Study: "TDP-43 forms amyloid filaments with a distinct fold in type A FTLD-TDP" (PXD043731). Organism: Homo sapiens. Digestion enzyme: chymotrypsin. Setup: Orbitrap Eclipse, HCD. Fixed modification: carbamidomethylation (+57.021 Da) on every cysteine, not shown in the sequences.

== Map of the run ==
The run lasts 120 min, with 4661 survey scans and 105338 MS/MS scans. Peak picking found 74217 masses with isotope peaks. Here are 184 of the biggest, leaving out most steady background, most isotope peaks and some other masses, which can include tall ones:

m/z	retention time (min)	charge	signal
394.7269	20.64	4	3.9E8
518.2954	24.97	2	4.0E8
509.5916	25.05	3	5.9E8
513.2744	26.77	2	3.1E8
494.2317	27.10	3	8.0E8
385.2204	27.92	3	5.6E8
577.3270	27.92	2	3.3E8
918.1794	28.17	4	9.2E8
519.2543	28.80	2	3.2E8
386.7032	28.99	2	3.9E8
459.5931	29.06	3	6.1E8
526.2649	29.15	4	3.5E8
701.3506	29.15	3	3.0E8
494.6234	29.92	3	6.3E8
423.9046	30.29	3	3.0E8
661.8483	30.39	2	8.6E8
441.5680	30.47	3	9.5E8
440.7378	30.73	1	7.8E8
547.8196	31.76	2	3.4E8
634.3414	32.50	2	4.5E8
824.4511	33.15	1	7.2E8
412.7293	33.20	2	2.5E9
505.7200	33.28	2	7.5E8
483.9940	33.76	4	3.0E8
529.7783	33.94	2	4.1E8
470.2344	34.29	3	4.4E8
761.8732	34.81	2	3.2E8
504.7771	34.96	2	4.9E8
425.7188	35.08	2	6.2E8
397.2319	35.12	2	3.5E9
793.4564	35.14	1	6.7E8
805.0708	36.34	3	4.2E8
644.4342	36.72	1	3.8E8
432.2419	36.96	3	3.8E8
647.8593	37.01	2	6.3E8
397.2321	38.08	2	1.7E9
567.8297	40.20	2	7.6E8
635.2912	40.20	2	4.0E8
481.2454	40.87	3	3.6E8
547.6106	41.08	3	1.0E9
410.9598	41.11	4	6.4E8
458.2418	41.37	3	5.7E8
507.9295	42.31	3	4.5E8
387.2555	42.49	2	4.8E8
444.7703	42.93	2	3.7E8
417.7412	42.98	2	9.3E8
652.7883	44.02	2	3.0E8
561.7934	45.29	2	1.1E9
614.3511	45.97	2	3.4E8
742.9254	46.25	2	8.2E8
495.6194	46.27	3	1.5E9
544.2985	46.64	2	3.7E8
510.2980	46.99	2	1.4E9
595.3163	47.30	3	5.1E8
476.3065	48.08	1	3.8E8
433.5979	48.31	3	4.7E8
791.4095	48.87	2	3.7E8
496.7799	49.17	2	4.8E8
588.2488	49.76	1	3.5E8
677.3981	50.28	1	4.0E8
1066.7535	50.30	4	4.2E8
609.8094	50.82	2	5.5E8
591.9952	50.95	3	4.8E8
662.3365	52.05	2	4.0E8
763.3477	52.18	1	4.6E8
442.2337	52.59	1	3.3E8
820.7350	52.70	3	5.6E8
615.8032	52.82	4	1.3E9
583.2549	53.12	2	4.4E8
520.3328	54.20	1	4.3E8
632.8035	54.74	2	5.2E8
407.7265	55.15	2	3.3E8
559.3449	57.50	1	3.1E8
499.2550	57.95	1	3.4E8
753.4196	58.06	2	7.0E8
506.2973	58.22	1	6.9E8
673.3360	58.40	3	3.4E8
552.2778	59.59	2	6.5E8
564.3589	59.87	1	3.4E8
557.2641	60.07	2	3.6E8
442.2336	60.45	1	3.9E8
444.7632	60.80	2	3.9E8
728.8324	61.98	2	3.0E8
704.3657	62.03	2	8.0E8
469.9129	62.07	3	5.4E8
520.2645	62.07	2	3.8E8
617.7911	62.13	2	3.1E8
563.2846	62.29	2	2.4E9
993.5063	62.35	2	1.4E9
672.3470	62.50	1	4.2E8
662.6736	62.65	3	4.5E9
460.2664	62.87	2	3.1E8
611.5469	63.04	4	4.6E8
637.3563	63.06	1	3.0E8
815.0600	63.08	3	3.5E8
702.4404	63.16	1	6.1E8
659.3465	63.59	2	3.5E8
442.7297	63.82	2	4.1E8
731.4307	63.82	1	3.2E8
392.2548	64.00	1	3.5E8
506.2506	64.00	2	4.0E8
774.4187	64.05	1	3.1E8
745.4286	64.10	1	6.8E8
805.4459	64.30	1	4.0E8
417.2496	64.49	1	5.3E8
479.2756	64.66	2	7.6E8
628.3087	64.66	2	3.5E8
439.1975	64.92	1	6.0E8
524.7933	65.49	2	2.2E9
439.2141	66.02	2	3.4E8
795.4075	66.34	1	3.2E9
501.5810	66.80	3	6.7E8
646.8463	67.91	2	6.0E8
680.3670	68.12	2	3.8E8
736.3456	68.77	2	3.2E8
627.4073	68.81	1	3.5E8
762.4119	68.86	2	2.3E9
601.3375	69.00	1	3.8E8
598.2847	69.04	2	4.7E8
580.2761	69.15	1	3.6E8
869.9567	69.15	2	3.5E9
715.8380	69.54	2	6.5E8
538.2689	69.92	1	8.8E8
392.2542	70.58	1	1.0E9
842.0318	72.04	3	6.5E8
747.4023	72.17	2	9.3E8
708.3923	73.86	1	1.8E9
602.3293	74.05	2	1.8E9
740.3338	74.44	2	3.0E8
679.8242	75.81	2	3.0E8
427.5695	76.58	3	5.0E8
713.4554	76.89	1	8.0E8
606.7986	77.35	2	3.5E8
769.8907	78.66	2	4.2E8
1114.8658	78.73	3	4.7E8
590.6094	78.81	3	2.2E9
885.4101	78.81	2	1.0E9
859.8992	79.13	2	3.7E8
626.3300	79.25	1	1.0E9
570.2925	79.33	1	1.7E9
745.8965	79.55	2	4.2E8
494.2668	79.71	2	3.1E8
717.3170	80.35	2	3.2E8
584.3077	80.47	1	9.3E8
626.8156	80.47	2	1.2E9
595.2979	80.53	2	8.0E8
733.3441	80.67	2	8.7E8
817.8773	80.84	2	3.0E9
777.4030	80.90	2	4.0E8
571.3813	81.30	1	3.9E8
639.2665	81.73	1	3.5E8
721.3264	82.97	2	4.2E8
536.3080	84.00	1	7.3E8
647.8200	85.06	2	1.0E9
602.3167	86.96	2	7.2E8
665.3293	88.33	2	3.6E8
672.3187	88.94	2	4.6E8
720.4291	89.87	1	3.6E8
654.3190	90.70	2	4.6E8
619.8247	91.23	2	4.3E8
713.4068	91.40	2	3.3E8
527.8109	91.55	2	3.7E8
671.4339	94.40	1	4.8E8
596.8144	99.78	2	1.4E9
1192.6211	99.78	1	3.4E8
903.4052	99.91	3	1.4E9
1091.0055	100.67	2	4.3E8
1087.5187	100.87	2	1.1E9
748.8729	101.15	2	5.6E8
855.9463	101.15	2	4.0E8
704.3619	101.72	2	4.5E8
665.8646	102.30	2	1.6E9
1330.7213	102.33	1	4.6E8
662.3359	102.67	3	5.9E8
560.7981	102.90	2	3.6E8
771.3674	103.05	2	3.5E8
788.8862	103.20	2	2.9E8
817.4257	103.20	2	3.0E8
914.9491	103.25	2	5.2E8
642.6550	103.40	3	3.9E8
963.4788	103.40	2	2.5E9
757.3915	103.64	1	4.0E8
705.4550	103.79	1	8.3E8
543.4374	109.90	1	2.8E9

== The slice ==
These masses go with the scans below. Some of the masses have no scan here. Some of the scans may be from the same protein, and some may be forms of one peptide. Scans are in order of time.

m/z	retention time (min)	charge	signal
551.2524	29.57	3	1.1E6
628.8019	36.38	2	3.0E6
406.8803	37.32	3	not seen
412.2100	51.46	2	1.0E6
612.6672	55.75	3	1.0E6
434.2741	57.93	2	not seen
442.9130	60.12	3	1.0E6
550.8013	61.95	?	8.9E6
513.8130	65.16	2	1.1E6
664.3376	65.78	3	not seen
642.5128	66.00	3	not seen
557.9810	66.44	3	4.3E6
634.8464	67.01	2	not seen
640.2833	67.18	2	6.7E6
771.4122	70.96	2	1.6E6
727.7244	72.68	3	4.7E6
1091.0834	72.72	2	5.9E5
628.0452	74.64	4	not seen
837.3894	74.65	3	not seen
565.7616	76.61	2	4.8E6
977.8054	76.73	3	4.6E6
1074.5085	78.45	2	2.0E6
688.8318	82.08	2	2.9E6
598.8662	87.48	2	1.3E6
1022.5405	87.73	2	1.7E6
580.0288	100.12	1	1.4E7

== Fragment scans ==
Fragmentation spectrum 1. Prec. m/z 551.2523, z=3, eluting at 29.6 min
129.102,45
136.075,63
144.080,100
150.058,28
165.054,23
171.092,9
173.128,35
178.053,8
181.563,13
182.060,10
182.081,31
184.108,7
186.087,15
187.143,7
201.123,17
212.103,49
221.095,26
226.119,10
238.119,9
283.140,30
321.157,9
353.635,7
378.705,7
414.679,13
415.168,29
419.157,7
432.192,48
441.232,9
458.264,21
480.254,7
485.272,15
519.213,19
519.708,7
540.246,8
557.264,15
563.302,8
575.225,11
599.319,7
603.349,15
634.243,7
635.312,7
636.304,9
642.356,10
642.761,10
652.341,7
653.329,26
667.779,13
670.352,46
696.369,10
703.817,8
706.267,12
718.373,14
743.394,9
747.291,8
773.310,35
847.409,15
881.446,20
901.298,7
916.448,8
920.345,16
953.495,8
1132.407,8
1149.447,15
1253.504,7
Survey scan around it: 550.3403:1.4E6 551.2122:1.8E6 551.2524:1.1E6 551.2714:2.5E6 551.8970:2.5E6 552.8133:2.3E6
Putative peptide: VGNKCDMEDERVIS, probable, 90%
Interpreted peaks:
| m/z | ion |
|---|---|
| 129.102 | a2 |
| 201.123 | y2-H2O |
| 603.349 | y5 |
| 667.779 | b11^2 |
| 718.373 | y6 |
| 847.409 | y7 |
| 1253.504 | y10 |

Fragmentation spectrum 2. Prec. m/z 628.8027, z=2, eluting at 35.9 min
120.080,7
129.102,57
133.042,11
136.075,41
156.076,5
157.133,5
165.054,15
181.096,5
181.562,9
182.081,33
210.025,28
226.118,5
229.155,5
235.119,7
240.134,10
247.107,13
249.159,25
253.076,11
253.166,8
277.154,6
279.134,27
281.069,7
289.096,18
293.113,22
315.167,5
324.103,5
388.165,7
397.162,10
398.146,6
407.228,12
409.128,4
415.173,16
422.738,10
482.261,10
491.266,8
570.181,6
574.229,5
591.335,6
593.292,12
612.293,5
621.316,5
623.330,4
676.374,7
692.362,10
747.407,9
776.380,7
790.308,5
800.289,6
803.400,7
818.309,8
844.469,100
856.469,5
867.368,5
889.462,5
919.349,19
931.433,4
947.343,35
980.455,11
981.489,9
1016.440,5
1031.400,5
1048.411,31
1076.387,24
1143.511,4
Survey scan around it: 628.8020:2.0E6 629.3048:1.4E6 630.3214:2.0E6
Putative peptide: IYCQVGEKPY, secure, 99%
Interpreted peaks:
| m/z | ion |
|---|---|
| 133.042 | imm(C(cam)) |
| 136.075 | imm(Y) |
| 182.081 | y1 |
| 249.159 | a2 |
| 277.154 | b2 |
| 279.134 | y2 |
| 315.167 | internal GEK |
| 388.165 | internal CQV |
| 407.228 | y3 |
| 593.292 | y5 |
| 692.362 | y6 |
| 980.455 | y8 |
| 1143.511 | y9 |

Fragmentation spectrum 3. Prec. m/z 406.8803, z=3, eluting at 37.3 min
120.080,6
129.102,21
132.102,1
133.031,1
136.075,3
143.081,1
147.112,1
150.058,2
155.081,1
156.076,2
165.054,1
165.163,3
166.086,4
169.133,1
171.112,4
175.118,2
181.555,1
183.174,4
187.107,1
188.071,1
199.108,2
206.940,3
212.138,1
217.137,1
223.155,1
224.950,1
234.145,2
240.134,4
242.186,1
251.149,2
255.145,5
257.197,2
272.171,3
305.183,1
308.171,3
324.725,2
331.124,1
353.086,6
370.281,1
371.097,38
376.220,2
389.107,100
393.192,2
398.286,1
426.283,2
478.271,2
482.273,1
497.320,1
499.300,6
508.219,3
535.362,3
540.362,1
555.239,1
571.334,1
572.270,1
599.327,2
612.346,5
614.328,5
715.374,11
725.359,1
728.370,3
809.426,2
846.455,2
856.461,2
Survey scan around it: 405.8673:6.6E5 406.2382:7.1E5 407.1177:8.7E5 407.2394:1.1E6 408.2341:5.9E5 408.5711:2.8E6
Putative peptide: RIGVADVDMSR, favoured, 80%
Interpreted peaks:
| m/z | ion |
|---|---|
| 175.118 | y1 |
| 393.192 | y3 |
| 398.286 | a4 |
| 426.283 | b4 |
| 497.320 | b5 |
| 508.219 | y4 |
| 612.346 | b6 |

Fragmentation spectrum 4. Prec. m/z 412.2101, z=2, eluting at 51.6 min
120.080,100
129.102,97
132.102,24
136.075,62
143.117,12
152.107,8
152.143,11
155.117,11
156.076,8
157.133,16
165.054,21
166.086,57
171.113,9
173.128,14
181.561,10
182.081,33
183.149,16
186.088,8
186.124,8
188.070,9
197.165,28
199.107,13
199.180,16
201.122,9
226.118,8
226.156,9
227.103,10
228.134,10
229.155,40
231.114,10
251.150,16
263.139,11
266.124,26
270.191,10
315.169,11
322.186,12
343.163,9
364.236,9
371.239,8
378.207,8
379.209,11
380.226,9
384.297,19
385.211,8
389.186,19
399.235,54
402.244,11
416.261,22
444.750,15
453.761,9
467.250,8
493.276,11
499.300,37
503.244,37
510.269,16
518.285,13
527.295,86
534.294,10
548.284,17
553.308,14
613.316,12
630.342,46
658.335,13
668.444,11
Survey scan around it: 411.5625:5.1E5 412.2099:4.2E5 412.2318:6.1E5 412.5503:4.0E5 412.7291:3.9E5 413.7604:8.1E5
Putative peptide: not identified

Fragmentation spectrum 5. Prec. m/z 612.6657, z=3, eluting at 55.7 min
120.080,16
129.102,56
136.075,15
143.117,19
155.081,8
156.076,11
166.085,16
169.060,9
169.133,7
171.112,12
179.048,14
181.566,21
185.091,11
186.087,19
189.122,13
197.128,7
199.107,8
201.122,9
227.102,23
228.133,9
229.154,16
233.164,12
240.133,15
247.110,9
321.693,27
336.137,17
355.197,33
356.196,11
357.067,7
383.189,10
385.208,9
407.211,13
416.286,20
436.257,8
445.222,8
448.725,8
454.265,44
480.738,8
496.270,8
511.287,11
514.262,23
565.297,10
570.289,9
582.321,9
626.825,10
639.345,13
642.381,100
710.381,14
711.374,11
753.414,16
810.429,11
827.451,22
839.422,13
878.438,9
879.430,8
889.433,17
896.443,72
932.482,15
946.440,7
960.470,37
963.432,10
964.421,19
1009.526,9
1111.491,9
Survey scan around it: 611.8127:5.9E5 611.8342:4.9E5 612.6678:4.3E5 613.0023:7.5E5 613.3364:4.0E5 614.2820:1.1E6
Putative peptide: ANEKAPVEGIGQPEKVGL, secure, 99%
Interpreted peaks:
| m/z | ion |
|---|---|
| 169.060 | b2-NH3 |
| 171.112 | y2-H2O |
| 186.087 | b2 |
| 189.122 | y2 |
| 228.133 | internal GIG |
| 321.693 | y6^2 |
| 355.197 | internal PEK |
| 383.189 | internal PVEG |
| 416.286 | y4 |
| 448.725 | b9^2 |
| 454.265 | internal PEKV |
| 511.287 | internal PEKVG |
| 514.262 | b5 |
| 642.381 | y6 |
| 710.381 | b7 |
| 753.414 | y7-NH3 |
| 810.429 | y8-NH3 |
| 827.451 | y8 |
| 839.422 | b8 |
| 878.438 | b9-H2O |
| 896.443 | b9 |
| 1009.526 | b10 |

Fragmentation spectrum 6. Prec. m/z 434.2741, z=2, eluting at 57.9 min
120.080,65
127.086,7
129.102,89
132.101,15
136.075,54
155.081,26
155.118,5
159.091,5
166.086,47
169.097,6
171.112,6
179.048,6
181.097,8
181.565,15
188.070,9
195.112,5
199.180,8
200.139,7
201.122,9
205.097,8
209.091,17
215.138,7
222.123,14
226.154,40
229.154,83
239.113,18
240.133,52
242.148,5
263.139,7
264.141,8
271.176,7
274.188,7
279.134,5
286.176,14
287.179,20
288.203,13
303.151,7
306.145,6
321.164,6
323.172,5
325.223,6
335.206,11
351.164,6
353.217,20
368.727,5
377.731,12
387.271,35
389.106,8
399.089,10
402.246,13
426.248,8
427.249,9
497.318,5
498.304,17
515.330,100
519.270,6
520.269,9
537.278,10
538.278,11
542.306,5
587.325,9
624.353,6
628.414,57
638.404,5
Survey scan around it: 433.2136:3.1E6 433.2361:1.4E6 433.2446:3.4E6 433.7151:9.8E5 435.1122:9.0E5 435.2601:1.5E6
Putative peptide: [-17.0265]-QKIQVRL, secure, 99%
Interpreted peaks:
| m/z | ion |
|---|---|
| 132.101 | y1 |
| 222.123 | b2-H2O |
| 240.133 | b2 |
| 271.176 | y2-NH3 |
| 288.203 | y2 |
| 325.223 | a3 |
| 335.206 | b3-H2O |
| 353.217 | b3 |
| 368.727 | b6^2 |
| 387.271 | y3 |
| 497.318 | y4-H2O |
| 498.304 | y4-NH3 |
| 515.330 | y4 |
| 628.414 | y5 |

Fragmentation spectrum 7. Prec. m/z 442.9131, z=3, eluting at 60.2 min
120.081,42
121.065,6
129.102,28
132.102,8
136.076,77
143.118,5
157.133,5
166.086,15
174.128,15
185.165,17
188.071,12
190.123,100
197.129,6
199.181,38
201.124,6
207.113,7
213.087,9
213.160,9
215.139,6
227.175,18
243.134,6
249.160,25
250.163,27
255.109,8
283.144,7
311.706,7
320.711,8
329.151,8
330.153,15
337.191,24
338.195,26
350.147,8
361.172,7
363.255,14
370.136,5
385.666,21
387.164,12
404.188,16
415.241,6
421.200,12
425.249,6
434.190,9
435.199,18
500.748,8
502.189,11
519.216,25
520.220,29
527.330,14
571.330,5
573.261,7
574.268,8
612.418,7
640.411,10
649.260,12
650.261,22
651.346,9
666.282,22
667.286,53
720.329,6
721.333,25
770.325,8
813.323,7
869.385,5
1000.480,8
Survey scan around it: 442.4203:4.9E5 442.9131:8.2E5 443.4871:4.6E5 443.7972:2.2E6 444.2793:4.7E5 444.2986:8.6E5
Putative peptide: LIVPDHPEHGVL isolated at M+1, favoured, 80%
Interpreted peaks:
| m/z | ion |
|---|---|
| 132.102 | y1 |
| 199.181 | a2 |
| 213.160 | y2-H2O |
| 227.175 | b2 |
| 338.195 | b6^2 |
| 425.249 | y4 |
| 500.748 | y9^2 |
| 651.346 | y6 |
| 1000.480 | y9 |

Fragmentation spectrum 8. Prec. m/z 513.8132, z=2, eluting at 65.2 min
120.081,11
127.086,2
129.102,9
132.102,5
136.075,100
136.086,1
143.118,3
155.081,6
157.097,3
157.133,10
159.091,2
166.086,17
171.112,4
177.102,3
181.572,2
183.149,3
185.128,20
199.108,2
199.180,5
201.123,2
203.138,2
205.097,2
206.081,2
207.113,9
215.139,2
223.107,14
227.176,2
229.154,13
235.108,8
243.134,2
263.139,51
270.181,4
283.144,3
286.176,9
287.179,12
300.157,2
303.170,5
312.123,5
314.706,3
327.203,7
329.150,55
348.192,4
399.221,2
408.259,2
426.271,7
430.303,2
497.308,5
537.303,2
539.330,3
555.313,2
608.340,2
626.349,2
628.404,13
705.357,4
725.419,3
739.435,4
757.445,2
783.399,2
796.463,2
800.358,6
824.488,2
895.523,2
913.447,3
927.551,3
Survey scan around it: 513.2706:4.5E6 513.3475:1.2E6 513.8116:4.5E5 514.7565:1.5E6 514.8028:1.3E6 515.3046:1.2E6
Putative peptide: VGLEPTKVAL, probable, 90%
Interpreted peaks:
| m/z | ion |
|---|---|
| 129.102 | a2 |
| 132.102 | y1 |
| 157.097 | b2 |
| 185.128 | y2-H2O |
| 203.138 | y2 |
| 270.181 | b3 |
| 314.706 | y6^2 |
| 399.221 | b4 |
| 430.303 | y4 |
| 628.404 | y6 |
| 725.419 | b7 |
| 739.435 | y7-H2O |
| 757.445 | y7 |
| 824.488 | b8 |
| 895.523 | b9 |
| 927.551 | y9 |

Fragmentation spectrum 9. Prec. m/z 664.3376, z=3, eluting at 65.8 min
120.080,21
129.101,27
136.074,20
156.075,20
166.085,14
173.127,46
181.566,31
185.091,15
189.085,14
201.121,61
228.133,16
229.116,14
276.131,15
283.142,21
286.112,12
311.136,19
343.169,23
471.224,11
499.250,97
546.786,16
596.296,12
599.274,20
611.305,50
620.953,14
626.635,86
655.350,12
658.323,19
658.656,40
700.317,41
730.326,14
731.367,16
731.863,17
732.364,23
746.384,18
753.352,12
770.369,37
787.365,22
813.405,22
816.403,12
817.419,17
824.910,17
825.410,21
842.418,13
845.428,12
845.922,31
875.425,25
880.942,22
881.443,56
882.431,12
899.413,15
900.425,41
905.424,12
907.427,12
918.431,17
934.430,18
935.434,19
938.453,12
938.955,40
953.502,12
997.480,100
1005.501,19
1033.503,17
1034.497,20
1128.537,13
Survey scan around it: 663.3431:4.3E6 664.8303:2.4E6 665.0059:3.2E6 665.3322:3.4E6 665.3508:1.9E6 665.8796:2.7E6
Putative peptide: RADQLADESLESTRRML, probable, 90%
Interpreted peaks:
| m/z | ion |
|---|---|
| 343.169 | b3 |
| 471.224 | b4 |
| 546.786 | y9^2 |
| 611.305 | y10^2 |
| 655.350 | b6 |
| 658.323 | parent-H2O^3 |
| 658.656 | parent-NH3^3 |
| 700.317 | b13-NH3^2 |
| 746.384 | y6-NH3 |
| 753.352 | b7-NH3 |
| 770.369 | b7 |
| 816.403 | y14-NH3^2 |
| 824.910 | y14^2 |
| 825.410 | y14^2 iso1 |
| 875.425 | y7-NH3 |
| 882.431 | y15^2 |
| 899.413 | b8 |

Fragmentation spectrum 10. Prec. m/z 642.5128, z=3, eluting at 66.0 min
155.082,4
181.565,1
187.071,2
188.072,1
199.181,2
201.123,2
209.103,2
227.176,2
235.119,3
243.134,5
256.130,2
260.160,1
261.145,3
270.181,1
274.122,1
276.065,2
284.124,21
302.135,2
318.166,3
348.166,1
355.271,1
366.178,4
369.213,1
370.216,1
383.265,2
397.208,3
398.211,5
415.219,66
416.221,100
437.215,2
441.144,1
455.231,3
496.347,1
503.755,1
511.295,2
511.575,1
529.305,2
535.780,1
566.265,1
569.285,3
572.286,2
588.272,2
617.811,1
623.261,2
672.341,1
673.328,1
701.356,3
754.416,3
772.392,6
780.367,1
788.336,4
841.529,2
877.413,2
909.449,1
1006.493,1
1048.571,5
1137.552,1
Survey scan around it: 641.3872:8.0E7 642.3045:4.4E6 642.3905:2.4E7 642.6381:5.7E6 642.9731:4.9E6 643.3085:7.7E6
Putative peptide: no reliable match

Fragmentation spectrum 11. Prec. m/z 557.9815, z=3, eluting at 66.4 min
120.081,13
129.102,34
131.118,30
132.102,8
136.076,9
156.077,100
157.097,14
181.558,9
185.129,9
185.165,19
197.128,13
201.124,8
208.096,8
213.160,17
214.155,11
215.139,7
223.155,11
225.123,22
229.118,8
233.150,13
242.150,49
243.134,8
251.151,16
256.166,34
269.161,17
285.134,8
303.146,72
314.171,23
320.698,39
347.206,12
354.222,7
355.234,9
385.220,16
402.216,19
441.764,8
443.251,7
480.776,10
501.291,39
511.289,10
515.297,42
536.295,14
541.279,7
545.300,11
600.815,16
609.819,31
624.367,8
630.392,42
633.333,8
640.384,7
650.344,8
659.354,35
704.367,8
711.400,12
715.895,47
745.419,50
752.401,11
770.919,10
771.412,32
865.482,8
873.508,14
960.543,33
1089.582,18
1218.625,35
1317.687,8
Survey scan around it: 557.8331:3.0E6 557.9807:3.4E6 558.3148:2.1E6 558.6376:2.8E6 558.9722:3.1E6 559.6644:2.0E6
Putative peptide: LQLVEESKDAGIRTL, secure, 99%
Interpreted peaks:
| m/z | ion |
|---|---|
| 132.102 | y1 |
| 185.165 | internal LV-CO |
| 201.124 | internal VE-CO |
| 213.160 | internal LV |
| 214.155 | a2 |
| 215.139 | y2-H2O |
| 225.123 | b2-NH3 |
| 229.118 | internal VE |
| 233.150 | y2 |
| 242.150 | b2 |
| 355.234 | b3 |
| 480.776 | y9^2 |
| 536.295 | y10-H2O^2 |
| 545.300 | y10^2 |
| 600.815 | y11-H2O^2 |
| 609.819 | y11^2 |
| 630.392 | y6 |
| 633.333 | b12-H2O^2 |
| 650.344 | y12-H2O^2 |
| 659.354 | y12^2 |
| 711.400 | b13-H2O^2 |
| 715.895 | y13^2 |
| 745.419 | y7 |
| 770.919 | b14^2 |
| 771.412 | y14-NH3^2 |
| 873.508 | y8 |
| 960.543 | y9 |
| 1089.582 | y10 |
| 1218.625 | y11 |
| 1317.687 | y12 |

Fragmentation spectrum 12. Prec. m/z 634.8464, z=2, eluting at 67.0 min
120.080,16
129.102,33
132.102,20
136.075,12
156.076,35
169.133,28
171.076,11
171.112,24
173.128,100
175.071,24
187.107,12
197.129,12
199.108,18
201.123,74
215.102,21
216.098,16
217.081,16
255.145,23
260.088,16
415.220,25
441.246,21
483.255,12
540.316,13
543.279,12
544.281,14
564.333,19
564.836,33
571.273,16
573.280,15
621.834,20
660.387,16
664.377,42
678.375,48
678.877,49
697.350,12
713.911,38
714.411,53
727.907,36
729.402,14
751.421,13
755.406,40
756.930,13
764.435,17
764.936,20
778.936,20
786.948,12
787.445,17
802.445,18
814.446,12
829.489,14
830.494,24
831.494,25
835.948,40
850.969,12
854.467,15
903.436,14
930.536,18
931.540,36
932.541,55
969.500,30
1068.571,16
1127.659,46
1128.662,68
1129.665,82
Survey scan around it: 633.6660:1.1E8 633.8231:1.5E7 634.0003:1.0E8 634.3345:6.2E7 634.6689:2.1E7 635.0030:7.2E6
Putative peptide: SLVDVSQVSVVH, secure, 99%
Interpreted peaks:
| m/z | ion |
|---|---|
| 156.076 | y1 |
| 173.128 | a2 |
| 201.123 | b2 |
| 255.145 | y2 |
| 415.220 | b4 |
| 441.246 | y4 |
| 540.316 | y5 |
| 755.406 | y7 |
| 854.467 | y8 |
| 969.500 | y9 |
| 1068.571 | y10 |

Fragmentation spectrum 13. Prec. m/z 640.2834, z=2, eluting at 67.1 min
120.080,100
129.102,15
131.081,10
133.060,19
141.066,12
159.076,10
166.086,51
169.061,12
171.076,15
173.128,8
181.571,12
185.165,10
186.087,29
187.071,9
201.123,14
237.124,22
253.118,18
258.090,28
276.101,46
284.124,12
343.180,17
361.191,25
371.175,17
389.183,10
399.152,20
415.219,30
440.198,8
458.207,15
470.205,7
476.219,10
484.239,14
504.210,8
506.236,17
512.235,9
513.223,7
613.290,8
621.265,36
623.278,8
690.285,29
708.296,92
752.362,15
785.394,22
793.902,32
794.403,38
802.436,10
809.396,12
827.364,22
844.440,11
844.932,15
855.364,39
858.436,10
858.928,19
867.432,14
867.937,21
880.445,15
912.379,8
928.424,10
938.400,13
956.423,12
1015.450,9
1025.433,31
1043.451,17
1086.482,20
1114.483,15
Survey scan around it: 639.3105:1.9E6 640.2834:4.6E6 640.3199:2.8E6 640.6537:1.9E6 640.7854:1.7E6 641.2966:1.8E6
Putative peptide: RYADDSFTSAF, secure, 99%
Interpreted peaks:
| m/z | ion |
|---|---|
| 120.080 | imm(F) |
| 166.086 | y1 |
| 237.124 | y2 |
| 506.236 | b4 |
| 513.223 | b9-H2O^2 |
| 621.265 | b5 |
| 690.285 | b6-H2O |
| 708.296 | b6 |
| 855.364 | b7 |
| 938.400 | b8-H2O |
| 1015.450 | a9 |
| 1025.433 | b9-H2O |
| 1043.451 | b9 |
| 1086.482 | a10 |
| 1114.483 | b10 |

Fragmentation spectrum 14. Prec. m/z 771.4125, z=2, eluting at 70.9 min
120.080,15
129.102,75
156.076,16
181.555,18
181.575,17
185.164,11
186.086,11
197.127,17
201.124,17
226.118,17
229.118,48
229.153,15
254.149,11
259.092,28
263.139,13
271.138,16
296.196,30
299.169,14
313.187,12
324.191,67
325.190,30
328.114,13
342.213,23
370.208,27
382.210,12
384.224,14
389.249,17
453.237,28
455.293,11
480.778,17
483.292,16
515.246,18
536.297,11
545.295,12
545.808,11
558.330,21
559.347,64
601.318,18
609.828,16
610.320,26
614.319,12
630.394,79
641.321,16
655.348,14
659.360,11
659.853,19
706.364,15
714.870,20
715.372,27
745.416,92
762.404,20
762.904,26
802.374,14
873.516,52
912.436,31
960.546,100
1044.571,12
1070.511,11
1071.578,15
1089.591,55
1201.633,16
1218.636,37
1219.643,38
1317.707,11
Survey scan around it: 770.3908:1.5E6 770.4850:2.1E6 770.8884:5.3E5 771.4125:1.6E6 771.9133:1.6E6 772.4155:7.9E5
Compared with scan 11, this peptide measures about 130.11 Da lighter. Shared peaks include scan 11's y9, y9^2, y10, y10^2, y11, y11^2, y12 and y12^2.
Putative peptide: [-17.0265]-QLVEESKDAGIRTL, secure, 99%
Interpreted peaks:
| m/z | ion |
|---|---|
| 197.127 | a2 |
| 201.124 | internal VE-CO |
| 229.118 | internal VE |
| 259.092 | internal EE |
| 296.196 | a3 |
| 324.191 | b3 |
| 389.249 | y3 |
| 453.237 | b4 |
| 480.778 | y9^2 |
| 536.297 | y10-H2O^2 |
| 545.295 | y10^2 |
| 559.347 | y5 |
| 601.318 | y11-NH3^2 |
| 609.828 | y11^2 |
| 630.394 | y6 |
| 655.348 | b12^2 |
| 659.360 | y12^2 |
| 745.416 | y7 |
| 762.404 | parent-H2O^2 |
| 762.904 | parent-NH3^2 |
| 873.516 | y8 |
| 912.436 | b8 |
| 960.546 | y9 |
| 1071.578 | y10-H2O |
| 1089.591 | y10 |
| 1218.636 | y11 |
| 1219.643 | y11 iso1 |
| 1317.707 | y12 |

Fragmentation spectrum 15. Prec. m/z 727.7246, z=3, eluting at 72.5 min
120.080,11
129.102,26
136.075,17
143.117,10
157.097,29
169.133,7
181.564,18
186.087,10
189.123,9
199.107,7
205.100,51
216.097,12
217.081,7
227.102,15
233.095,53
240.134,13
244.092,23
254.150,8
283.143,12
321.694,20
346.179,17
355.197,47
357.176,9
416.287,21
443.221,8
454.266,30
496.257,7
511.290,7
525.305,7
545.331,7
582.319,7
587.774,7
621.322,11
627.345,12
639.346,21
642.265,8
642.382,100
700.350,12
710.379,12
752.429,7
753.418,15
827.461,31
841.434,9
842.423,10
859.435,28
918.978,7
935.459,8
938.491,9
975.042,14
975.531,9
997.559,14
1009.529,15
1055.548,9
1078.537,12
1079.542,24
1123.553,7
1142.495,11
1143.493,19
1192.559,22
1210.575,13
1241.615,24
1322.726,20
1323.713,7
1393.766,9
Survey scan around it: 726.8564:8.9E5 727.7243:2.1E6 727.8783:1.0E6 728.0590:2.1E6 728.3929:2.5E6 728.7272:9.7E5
Relative to scan 5, the neutral mass is about 345.18 Da heavier. The peaks in common include that scan's y2, y4, y6, y6^2 and y8. Shifted by that mass: scan 5's b5 to 859.435 (b8 here), b7 to 1055.548 (b10 here), b9 to 1241.615 (b12 here).
Putative peptide: TMLANEKAPVEGIGQPEKVGL, secure, 99%
Interpreted peaks:
| m/z | ion |
|---|---|
| 129.102 | internal VG-CO |
| 157.097 | internal VG |
| 186.087 | internal AN |
| 189.123 | y2 |
| 199.107 | internal PE-CO |
| 205.100 | a2 |
| 216.097 | internal NE-CO |
| 227.102 | internal PE |
| 233.095 | b2 |
| 244.092 | internal NE |
| 321.694 | y6^2 |
| 346.179 | b3 |
| 355.197 | internal PEK |
| 357.176 | internal EGIG |
| 416.287 | y4 |
| 443.221 | internal ANEK |
| 454.266 | internal PEKV |
| 511.290 | internal PEKVG |
| 545.331 | y5 |
| 642.382 | y6 |
| 752.429 | y7-H2O |
| 753.418 | y7-NH3 |
| 827.461 | y8 |
| 859.435 | b8 |
| 975.042 | y19^2 |
| 997.559 | y10 |
| 1055.548 | b10 |
| 1241.615 | b12 |
| 1322.726 | y13 |
| 1393.766 | y14 |

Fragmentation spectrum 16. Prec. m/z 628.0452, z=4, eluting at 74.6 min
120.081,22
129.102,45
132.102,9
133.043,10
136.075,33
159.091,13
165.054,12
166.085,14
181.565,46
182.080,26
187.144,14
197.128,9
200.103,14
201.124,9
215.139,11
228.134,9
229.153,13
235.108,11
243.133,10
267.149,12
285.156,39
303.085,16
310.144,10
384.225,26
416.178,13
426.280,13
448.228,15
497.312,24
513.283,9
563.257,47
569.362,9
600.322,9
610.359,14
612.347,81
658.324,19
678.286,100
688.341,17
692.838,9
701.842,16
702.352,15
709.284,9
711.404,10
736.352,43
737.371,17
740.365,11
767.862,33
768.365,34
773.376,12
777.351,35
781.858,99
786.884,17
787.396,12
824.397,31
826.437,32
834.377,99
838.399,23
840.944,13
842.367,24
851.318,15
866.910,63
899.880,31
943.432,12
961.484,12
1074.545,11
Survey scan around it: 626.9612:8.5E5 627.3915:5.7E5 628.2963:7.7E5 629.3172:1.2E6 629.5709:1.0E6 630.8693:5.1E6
Putative peptide: RIGVADVDMSRDSCIGVDDRSW, secure, 99%
Interpreted peaks:
| m/z | ion |
|---|---|
| 133.043 | imm(C(cam)) |
| 159.091 | imm(W) |
| 228.134 | internal GVA |
| 426.280 | b4 |
| 448.228 | y3 |
| 563.257 | y4 |
| 612.347 | b6 |
| 658.324 | b12^2 |
| 678.286 | y5 |
| 692.838 | b13-H2O^2 |
| 701.842 | b13^2 |
| 777.351 | y6 |
| 781.858 | b14^2 |
| 826.437 | b8 |
| 834.377 | y7 |
| 838.399 | b15^2 |
| 842.367 | y14^2 |
| 866.910 | b16^2 |
| 899.880 | y15^2 |

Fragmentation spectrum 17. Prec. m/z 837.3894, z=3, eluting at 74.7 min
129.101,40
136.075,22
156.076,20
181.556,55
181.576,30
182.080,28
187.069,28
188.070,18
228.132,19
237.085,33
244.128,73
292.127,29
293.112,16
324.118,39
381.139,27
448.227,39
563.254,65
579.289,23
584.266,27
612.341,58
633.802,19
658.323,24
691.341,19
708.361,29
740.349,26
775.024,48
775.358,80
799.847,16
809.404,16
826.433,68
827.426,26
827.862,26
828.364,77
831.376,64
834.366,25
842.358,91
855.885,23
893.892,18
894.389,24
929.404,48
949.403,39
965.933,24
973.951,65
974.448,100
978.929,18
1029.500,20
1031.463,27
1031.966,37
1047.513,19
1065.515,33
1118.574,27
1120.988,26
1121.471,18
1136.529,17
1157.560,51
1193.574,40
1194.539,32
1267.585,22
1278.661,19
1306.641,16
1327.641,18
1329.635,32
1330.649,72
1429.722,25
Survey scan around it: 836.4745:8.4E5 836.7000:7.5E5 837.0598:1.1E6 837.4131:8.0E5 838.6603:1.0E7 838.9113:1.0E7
Putative peptide: RIGVADVDMSRDSCIGVDDRSW isolated at M+1, probable, 90%
Interpreted peaks:
| m/z | ion |
|---|---|
| 228.132 | internal GVA |
| 292.127 | y2 |
| 448.227 | y3 |
| 563.254 | y4 |
| 612.341 | b6 |
| 658.323 | b12^2 |
| 809.404 | b8-NH3 |
| 826.433 | b8 |
| 831.376 | parent-NH3^3 |
| 834.366 | y7 |
| 842.358 | y14^2 |
| 949.403 | y16^2 |
| 973.951 | b18^2 |
| 974.448 | b18^2 iso1 |
| 1031.463 | b19^2 |
| 1031.966 | b19^2 iso1 |

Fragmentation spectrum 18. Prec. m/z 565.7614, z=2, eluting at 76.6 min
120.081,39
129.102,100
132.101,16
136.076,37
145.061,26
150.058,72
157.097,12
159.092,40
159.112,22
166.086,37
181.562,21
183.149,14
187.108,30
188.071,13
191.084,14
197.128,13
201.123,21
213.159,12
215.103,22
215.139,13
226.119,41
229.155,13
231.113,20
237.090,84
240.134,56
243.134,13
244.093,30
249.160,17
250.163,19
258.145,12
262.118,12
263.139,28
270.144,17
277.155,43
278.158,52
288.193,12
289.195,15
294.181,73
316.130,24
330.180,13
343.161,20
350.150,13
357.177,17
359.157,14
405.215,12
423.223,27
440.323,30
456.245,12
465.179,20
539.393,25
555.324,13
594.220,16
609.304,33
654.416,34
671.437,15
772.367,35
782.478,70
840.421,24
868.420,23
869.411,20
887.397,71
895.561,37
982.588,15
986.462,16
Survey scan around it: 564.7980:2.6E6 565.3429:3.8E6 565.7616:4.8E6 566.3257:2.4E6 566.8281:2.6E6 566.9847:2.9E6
Putative peptide: GSVDYWEKF, secure, 99%
Interpreted peaks:
| m/z | ion |
|---|---|
| 120.081 | imm(F) |
| 136.076 | imm(Y) |
| 145.061 | b2 |
| 159.092 | imm(W) |
| 166.086 | y1 |
| 226.119 | b3-H2O |
| 277.155 | y2-NH3 |
| 294.181 | y2 |
| 359.157 | b4 |
| 405.215 | y3-H2O |
| 423.223 | y3 |
| 465.179 | internal DYW |
| 594.220 | internal DYWE |
| 609.304 | y4 |
| 772.367 | y5 |
| 887.397 | y6 |
| 986.462 | y7 |

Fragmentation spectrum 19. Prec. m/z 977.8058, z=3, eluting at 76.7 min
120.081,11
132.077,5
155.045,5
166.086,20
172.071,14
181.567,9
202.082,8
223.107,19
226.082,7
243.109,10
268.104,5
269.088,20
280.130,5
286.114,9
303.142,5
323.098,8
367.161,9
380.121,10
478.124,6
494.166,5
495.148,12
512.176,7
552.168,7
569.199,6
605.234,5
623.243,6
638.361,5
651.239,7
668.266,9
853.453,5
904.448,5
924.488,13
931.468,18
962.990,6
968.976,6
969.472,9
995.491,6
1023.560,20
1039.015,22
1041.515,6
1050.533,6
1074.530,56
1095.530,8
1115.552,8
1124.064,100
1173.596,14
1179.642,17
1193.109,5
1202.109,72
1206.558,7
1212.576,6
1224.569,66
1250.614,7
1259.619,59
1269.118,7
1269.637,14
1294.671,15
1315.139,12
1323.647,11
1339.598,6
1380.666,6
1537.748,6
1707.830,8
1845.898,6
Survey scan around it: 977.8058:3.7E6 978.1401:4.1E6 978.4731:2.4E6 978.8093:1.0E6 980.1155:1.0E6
Putative peptide: GNNQDGVVASQPARVVDEREQMAISGGF, secure, 99%
Interpreted peaks:
| m/z | ion |
|---|---|
| 120.081 | imm(F) |
| 155.045 | b2-NH3 |
| 166.086 | y1 |
| 172.071 | b2 |
| 202.082 | internal SGG |
| 223.107 | y2 |
| 243.109 | internal NQ |
| 268.104 | b3-H2O |
| 269.088 | b3-NH3 |
| 280.130 | y3 |
| 286.114 | b3 |
| 367.161 | y4 |
| 512.176 | b5-NH3 |
| 569.199 | b6-NH3 |
| 638.361 | internal PARVVD |
| 668.266 | b7-NH3 |
| 931.468 | y17^2 |
| 995.491 | y18^2 |
| 1039.015 | y19^2 |
| 1074.530 | y20^2 |
| 1095.530 | y10 |
| 1115.552 | y21-NH3^2 |
| 1124.064 | y21^2 |
| 1173.596 | y22^2 |
| 1193.109 | y23-H2O^2 |
| 1202.109 | y23^2 |
| 1206.558 | y11-H2O |
| 1224.569 | y11 |
| 1250.614 | y24-H2O^2 |
| 1259.619 | y24^2 |
| 1315.139 | y25-NH3^2 |
| 1323.647 | y25^2 |
| 1339.598 | y12 |
| 1380.666 | y26^2 |
| 1537.748 | y14 |
| 1707.830 | b17 |

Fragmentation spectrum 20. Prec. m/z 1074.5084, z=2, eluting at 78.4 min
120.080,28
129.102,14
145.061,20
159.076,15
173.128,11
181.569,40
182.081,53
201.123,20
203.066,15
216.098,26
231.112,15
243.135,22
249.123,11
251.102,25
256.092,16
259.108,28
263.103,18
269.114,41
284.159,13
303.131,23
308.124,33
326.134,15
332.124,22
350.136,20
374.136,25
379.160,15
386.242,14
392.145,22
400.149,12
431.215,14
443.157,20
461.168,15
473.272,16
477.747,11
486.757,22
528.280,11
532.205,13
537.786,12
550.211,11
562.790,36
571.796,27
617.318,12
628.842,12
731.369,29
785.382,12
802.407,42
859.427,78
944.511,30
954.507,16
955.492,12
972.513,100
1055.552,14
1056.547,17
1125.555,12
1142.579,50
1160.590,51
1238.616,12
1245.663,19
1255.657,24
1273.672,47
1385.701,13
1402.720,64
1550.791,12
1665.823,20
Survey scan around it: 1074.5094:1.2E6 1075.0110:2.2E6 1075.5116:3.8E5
Putative peptide: KGSLSGSNAGITSIEFDSAGSY, secure, 99%
Interpreted peaks:
| m/z | ion |
|---|---|
| 120.080 | imm(F) |
| 145.061 | internal GS |
| 159.076 | internal SA |
| 173.128 | internal SL-CO |
| 182.081 | y1 |
| 201.123 | internal SL |
| 203.066 | internal DS |
| 216.098 | internal SAG |
| 243.135 | internal IE |
| 251.102 | y2-H2O |
| 263.103 | internal FD |
| 269.114 | y2 |
| 303.131 | internal SAGS |
| 308.124 | y3-H2O |
| 326.134 | y3 |
| 332.124 | internal FDS-H2O |
| 350.136 | internal FDS |
| 374.136 | internal EFD-H2O |
| 379.160 | y4-H2O |
| 386.242 | b4 |
| 392.145 | internal EFD |
| 431.215 | internal TSIE |
| 473.272 | b5 |
| 486.757 | b11^2 |
| 528.280 | b12-H2O^2 |
| 571.796 | b13-H2O^2 |
| 617.318 | b7 |
| 731.369 | b8 |
| 785.382 | b9-NH3 |
| 802.407 | b9 |
| 859.427 | b10 |
| 944.511 | a11 |
| 954.507 | b11-H2O |
| 955.492 | b11-NH3 |
| 972.513 | b11 |
| 1055.552 | b12-H2O |
| 1056.547 | b12-H2O iso1 |
| 1142.579 | b13-H2O |
| 1160.590 | b13 |
| 1255.657 | b14-H2O |
| 1273.672 | b14 |
| 1385.701 | b15-NH3 |
| 1402.720 | b15 |

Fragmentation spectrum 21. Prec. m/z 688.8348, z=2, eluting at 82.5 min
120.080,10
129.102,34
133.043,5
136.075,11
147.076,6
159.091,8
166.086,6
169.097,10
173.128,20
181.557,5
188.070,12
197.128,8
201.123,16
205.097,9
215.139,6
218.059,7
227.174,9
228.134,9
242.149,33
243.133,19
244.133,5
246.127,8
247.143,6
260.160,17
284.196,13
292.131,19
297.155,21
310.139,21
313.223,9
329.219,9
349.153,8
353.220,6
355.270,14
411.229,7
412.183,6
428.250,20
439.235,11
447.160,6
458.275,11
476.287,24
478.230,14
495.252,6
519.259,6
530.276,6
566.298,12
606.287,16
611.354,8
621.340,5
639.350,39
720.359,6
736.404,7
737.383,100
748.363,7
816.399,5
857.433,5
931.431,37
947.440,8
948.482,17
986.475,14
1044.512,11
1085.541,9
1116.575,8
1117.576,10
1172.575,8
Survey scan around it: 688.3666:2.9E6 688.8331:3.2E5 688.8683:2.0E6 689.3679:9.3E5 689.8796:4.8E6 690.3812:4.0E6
Putative peptide: ERLTQGMDIQW, probable, 90%
Interpreted peaks:
| m/z | ion |
|---|---|
| 159.091 | imm(W) |
| 205.097 | y1 |
| 816.399 | b7 |
| 931.431 | b8 |
| 1044.512 | b9 |
| 1172.575 | b10 |
Probably co-isolated: TVKFYPPDPAQL (2+), giving b2 201.123, y2 260.160, b3 329.219, y4 428.250, b4 476.287, b5 639.350, b6 736.404, y7 737.383, b8 948.482, b10 1116.575

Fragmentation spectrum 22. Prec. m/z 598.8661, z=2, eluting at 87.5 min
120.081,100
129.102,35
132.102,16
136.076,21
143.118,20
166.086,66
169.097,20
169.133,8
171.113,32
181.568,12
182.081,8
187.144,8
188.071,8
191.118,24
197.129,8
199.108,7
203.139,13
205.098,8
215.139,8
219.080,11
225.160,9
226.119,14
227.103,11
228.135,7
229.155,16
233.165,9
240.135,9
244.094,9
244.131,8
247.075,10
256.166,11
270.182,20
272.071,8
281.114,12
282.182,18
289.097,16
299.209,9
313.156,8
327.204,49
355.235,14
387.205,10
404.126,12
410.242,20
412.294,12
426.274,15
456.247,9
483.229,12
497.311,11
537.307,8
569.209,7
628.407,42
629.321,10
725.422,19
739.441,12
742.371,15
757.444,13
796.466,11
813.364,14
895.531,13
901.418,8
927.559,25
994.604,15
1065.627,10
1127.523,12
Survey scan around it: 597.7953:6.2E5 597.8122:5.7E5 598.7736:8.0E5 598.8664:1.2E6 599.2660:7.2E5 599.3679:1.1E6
Compared with scan 8, this peptide measures about 170.11 Da heavier. Recurring here: scan 8's y1, y2, y6, y7 and y9. Shifted by that mass: scan 8's b2 to 327.204 (b4 here), b7 to 895.531 (b9 here), b8 to 994.604 (b10 here), b9 to 1065.627 (b11 here).
Putative peptide: GLVGLEPTKVAL, secure, 99%
Interpreted peaks:
| m/z | ion |
|---|---|
| 132.102 | y1 |
| 143.118 | a2 |
| 171.113 | b2 |
| 203.139 | y2 |
| 270.182 | b3 |
| 299.209 | a4 |
| 327.204 | b4 |
| 412.294 | y4-H2O |
| 426.274 | internal PTKV |
| 456.247 | internal EPTK |
| 497.311 | internal PTKVA |
| 628.407 | y6 |
| 739.441 | y7-H2O |
| 757.444 | y7 |
| 895.531 | b9 |
| 927.559 | y9 |
| 994.604 | b10 |
| 1065.627 | b11 |

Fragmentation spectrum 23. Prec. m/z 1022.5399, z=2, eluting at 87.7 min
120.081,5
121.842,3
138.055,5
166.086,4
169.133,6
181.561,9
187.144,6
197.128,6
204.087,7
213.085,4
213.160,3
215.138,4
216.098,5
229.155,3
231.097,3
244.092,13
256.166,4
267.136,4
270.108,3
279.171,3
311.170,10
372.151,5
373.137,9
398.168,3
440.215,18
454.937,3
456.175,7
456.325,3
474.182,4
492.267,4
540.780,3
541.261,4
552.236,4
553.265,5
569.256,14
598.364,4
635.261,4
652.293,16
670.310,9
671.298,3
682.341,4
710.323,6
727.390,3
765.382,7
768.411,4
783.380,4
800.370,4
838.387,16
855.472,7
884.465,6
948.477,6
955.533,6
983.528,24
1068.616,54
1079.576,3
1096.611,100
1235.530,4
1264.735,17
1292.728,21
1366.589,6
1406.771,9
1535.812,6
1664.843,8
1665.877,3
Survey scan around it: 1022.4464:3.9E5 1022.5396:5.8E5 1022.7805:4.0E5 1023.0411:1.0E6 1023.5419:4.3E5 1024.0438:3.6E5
Putative peptide: VLTQREQQLPVNEETLF, secure, 99%
Interpreted peaks:
| m/z | ion |
|---|---|
| 120.081 | imm(F) |
| 166.086 | y1 |
| 213.160 | b2 |
| 279.171 | y2 |
| 311.170 | internal PVN |
| 373.137 | internal NEE |
| 440.215 | internal PVNE |
| 474.182 | internal NEET |
| 492.267 | b8^2 |
| 569.256 | internal PVNEE |
| 598.364 | b5 |
| 768.411 | b13^2 |
| 855.472 | b7 |
| 948.477 | y8 |
| 955.533 | a8 |
| 983.528 | b8 |
| 1068.616 | a9 |
| 1079.576 | b9-NH3 |
| 1096.611 | b9 |
| 1264.735 | a11 |
| 1292.728 | b11 |
| 1406.771 | b12 |
| 1535.812 | b13 |
| 1664.843 | b14 |

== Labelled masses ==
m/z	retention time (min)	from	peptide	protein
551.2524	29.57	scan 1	VGNKCDMEDERVIS	RAB3C
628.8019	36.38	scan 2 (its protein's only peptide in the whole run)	IYCQVGEKPY	TXNDC17 (rests on one peptide)
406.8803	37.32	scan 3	RIGVADVDMSR (uncertain)	SPRYD4, if the peptide is right
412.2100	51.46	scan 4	unknown	-
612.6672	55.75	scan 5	ANEKAPVEGIGQPEKVGL	SPRYD4
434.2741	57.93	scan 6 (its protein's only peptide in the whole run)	[-17.0265]-QKIQVRL	RPS7 (rests on one peptide)
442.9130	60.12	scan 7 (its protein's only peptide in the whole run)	LIVPDHPEHGVL isolated at M+1 (uncertain)	VPS35L, if the peptide is right (rests on one peptide)
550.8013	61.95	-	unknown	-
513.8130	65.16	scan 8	VGLEPTKVAL	SPRYD4
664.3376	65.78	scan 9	RADQLADESLESTRRML	SNAP25
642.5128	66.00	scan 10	unknown	-
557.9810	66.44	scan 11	LQLVEESKDAGIRTL	SNAP25
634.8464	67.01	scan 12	SLVDVSQVSVVH	SPRYD4
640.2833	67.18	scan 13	RYADDSFTSAF	RAB3C
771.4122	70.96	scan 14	[-17.0265]-QLVEESKDAGIRTL	SNAP25
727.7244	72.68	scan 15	TMLANEKAPVEGIGQPEKVGL	SPRYD4
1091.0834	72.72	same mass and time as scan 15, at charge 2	TMLANEKAPVEGIGQPEKVGL	SPRYD4
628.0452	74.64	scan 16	RIGVADVDMSRDSCIGVDDRSW	SPRYD4
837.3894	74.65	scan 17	RIGVADVDMSRDSCIGVDDRSW isolated at M+1	SPRYD4
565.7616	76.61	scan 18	GSVDYWEKF	METTL13
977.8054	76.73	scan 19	GNNQDGVVASQPARVVDEREQMAISGGF	SNAP25
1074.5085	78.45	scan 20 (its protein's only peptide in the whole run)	KGSLSGSNAGITSIEFDSAGSY	ATG16L1 (rests on one peptide)
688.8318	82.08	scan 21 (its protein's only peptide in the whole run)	ERLTQGMDIQW	RNASEH1 (rests on one peptide)
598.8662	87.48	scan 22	GLVGLEPTKVAL	SPRYD4
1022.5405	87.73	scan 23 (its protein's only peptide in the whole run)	VLTQREQQLPVNEETLF	POGZ (rests on one peptide)
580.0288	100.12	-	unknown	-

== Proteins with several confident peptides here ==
- Scans 1 and 13: 2 peptides of Ras-related protein Rab-3C (RAB3C, Q96E17). These scans cover residues 49-59 and 141-154 of its 227 residues.
- Scans 5, 8, 12, 15, 16, 17 and 22: 6 peptides of SPRY domain-containing protein 4 (SPRYD4, Q8WW59). These scans cover residues 55-66, 101-122, 133-153 and 163-174 of its 207 residues. Scan 3 may belong here too.
- Scans 9, 11, 14 and 19: 4 peptides of Synaptosomal-associated protein 25 (SNAP25, P60880). These scans cover residues 17-47 and 106-133 of its 206 residues.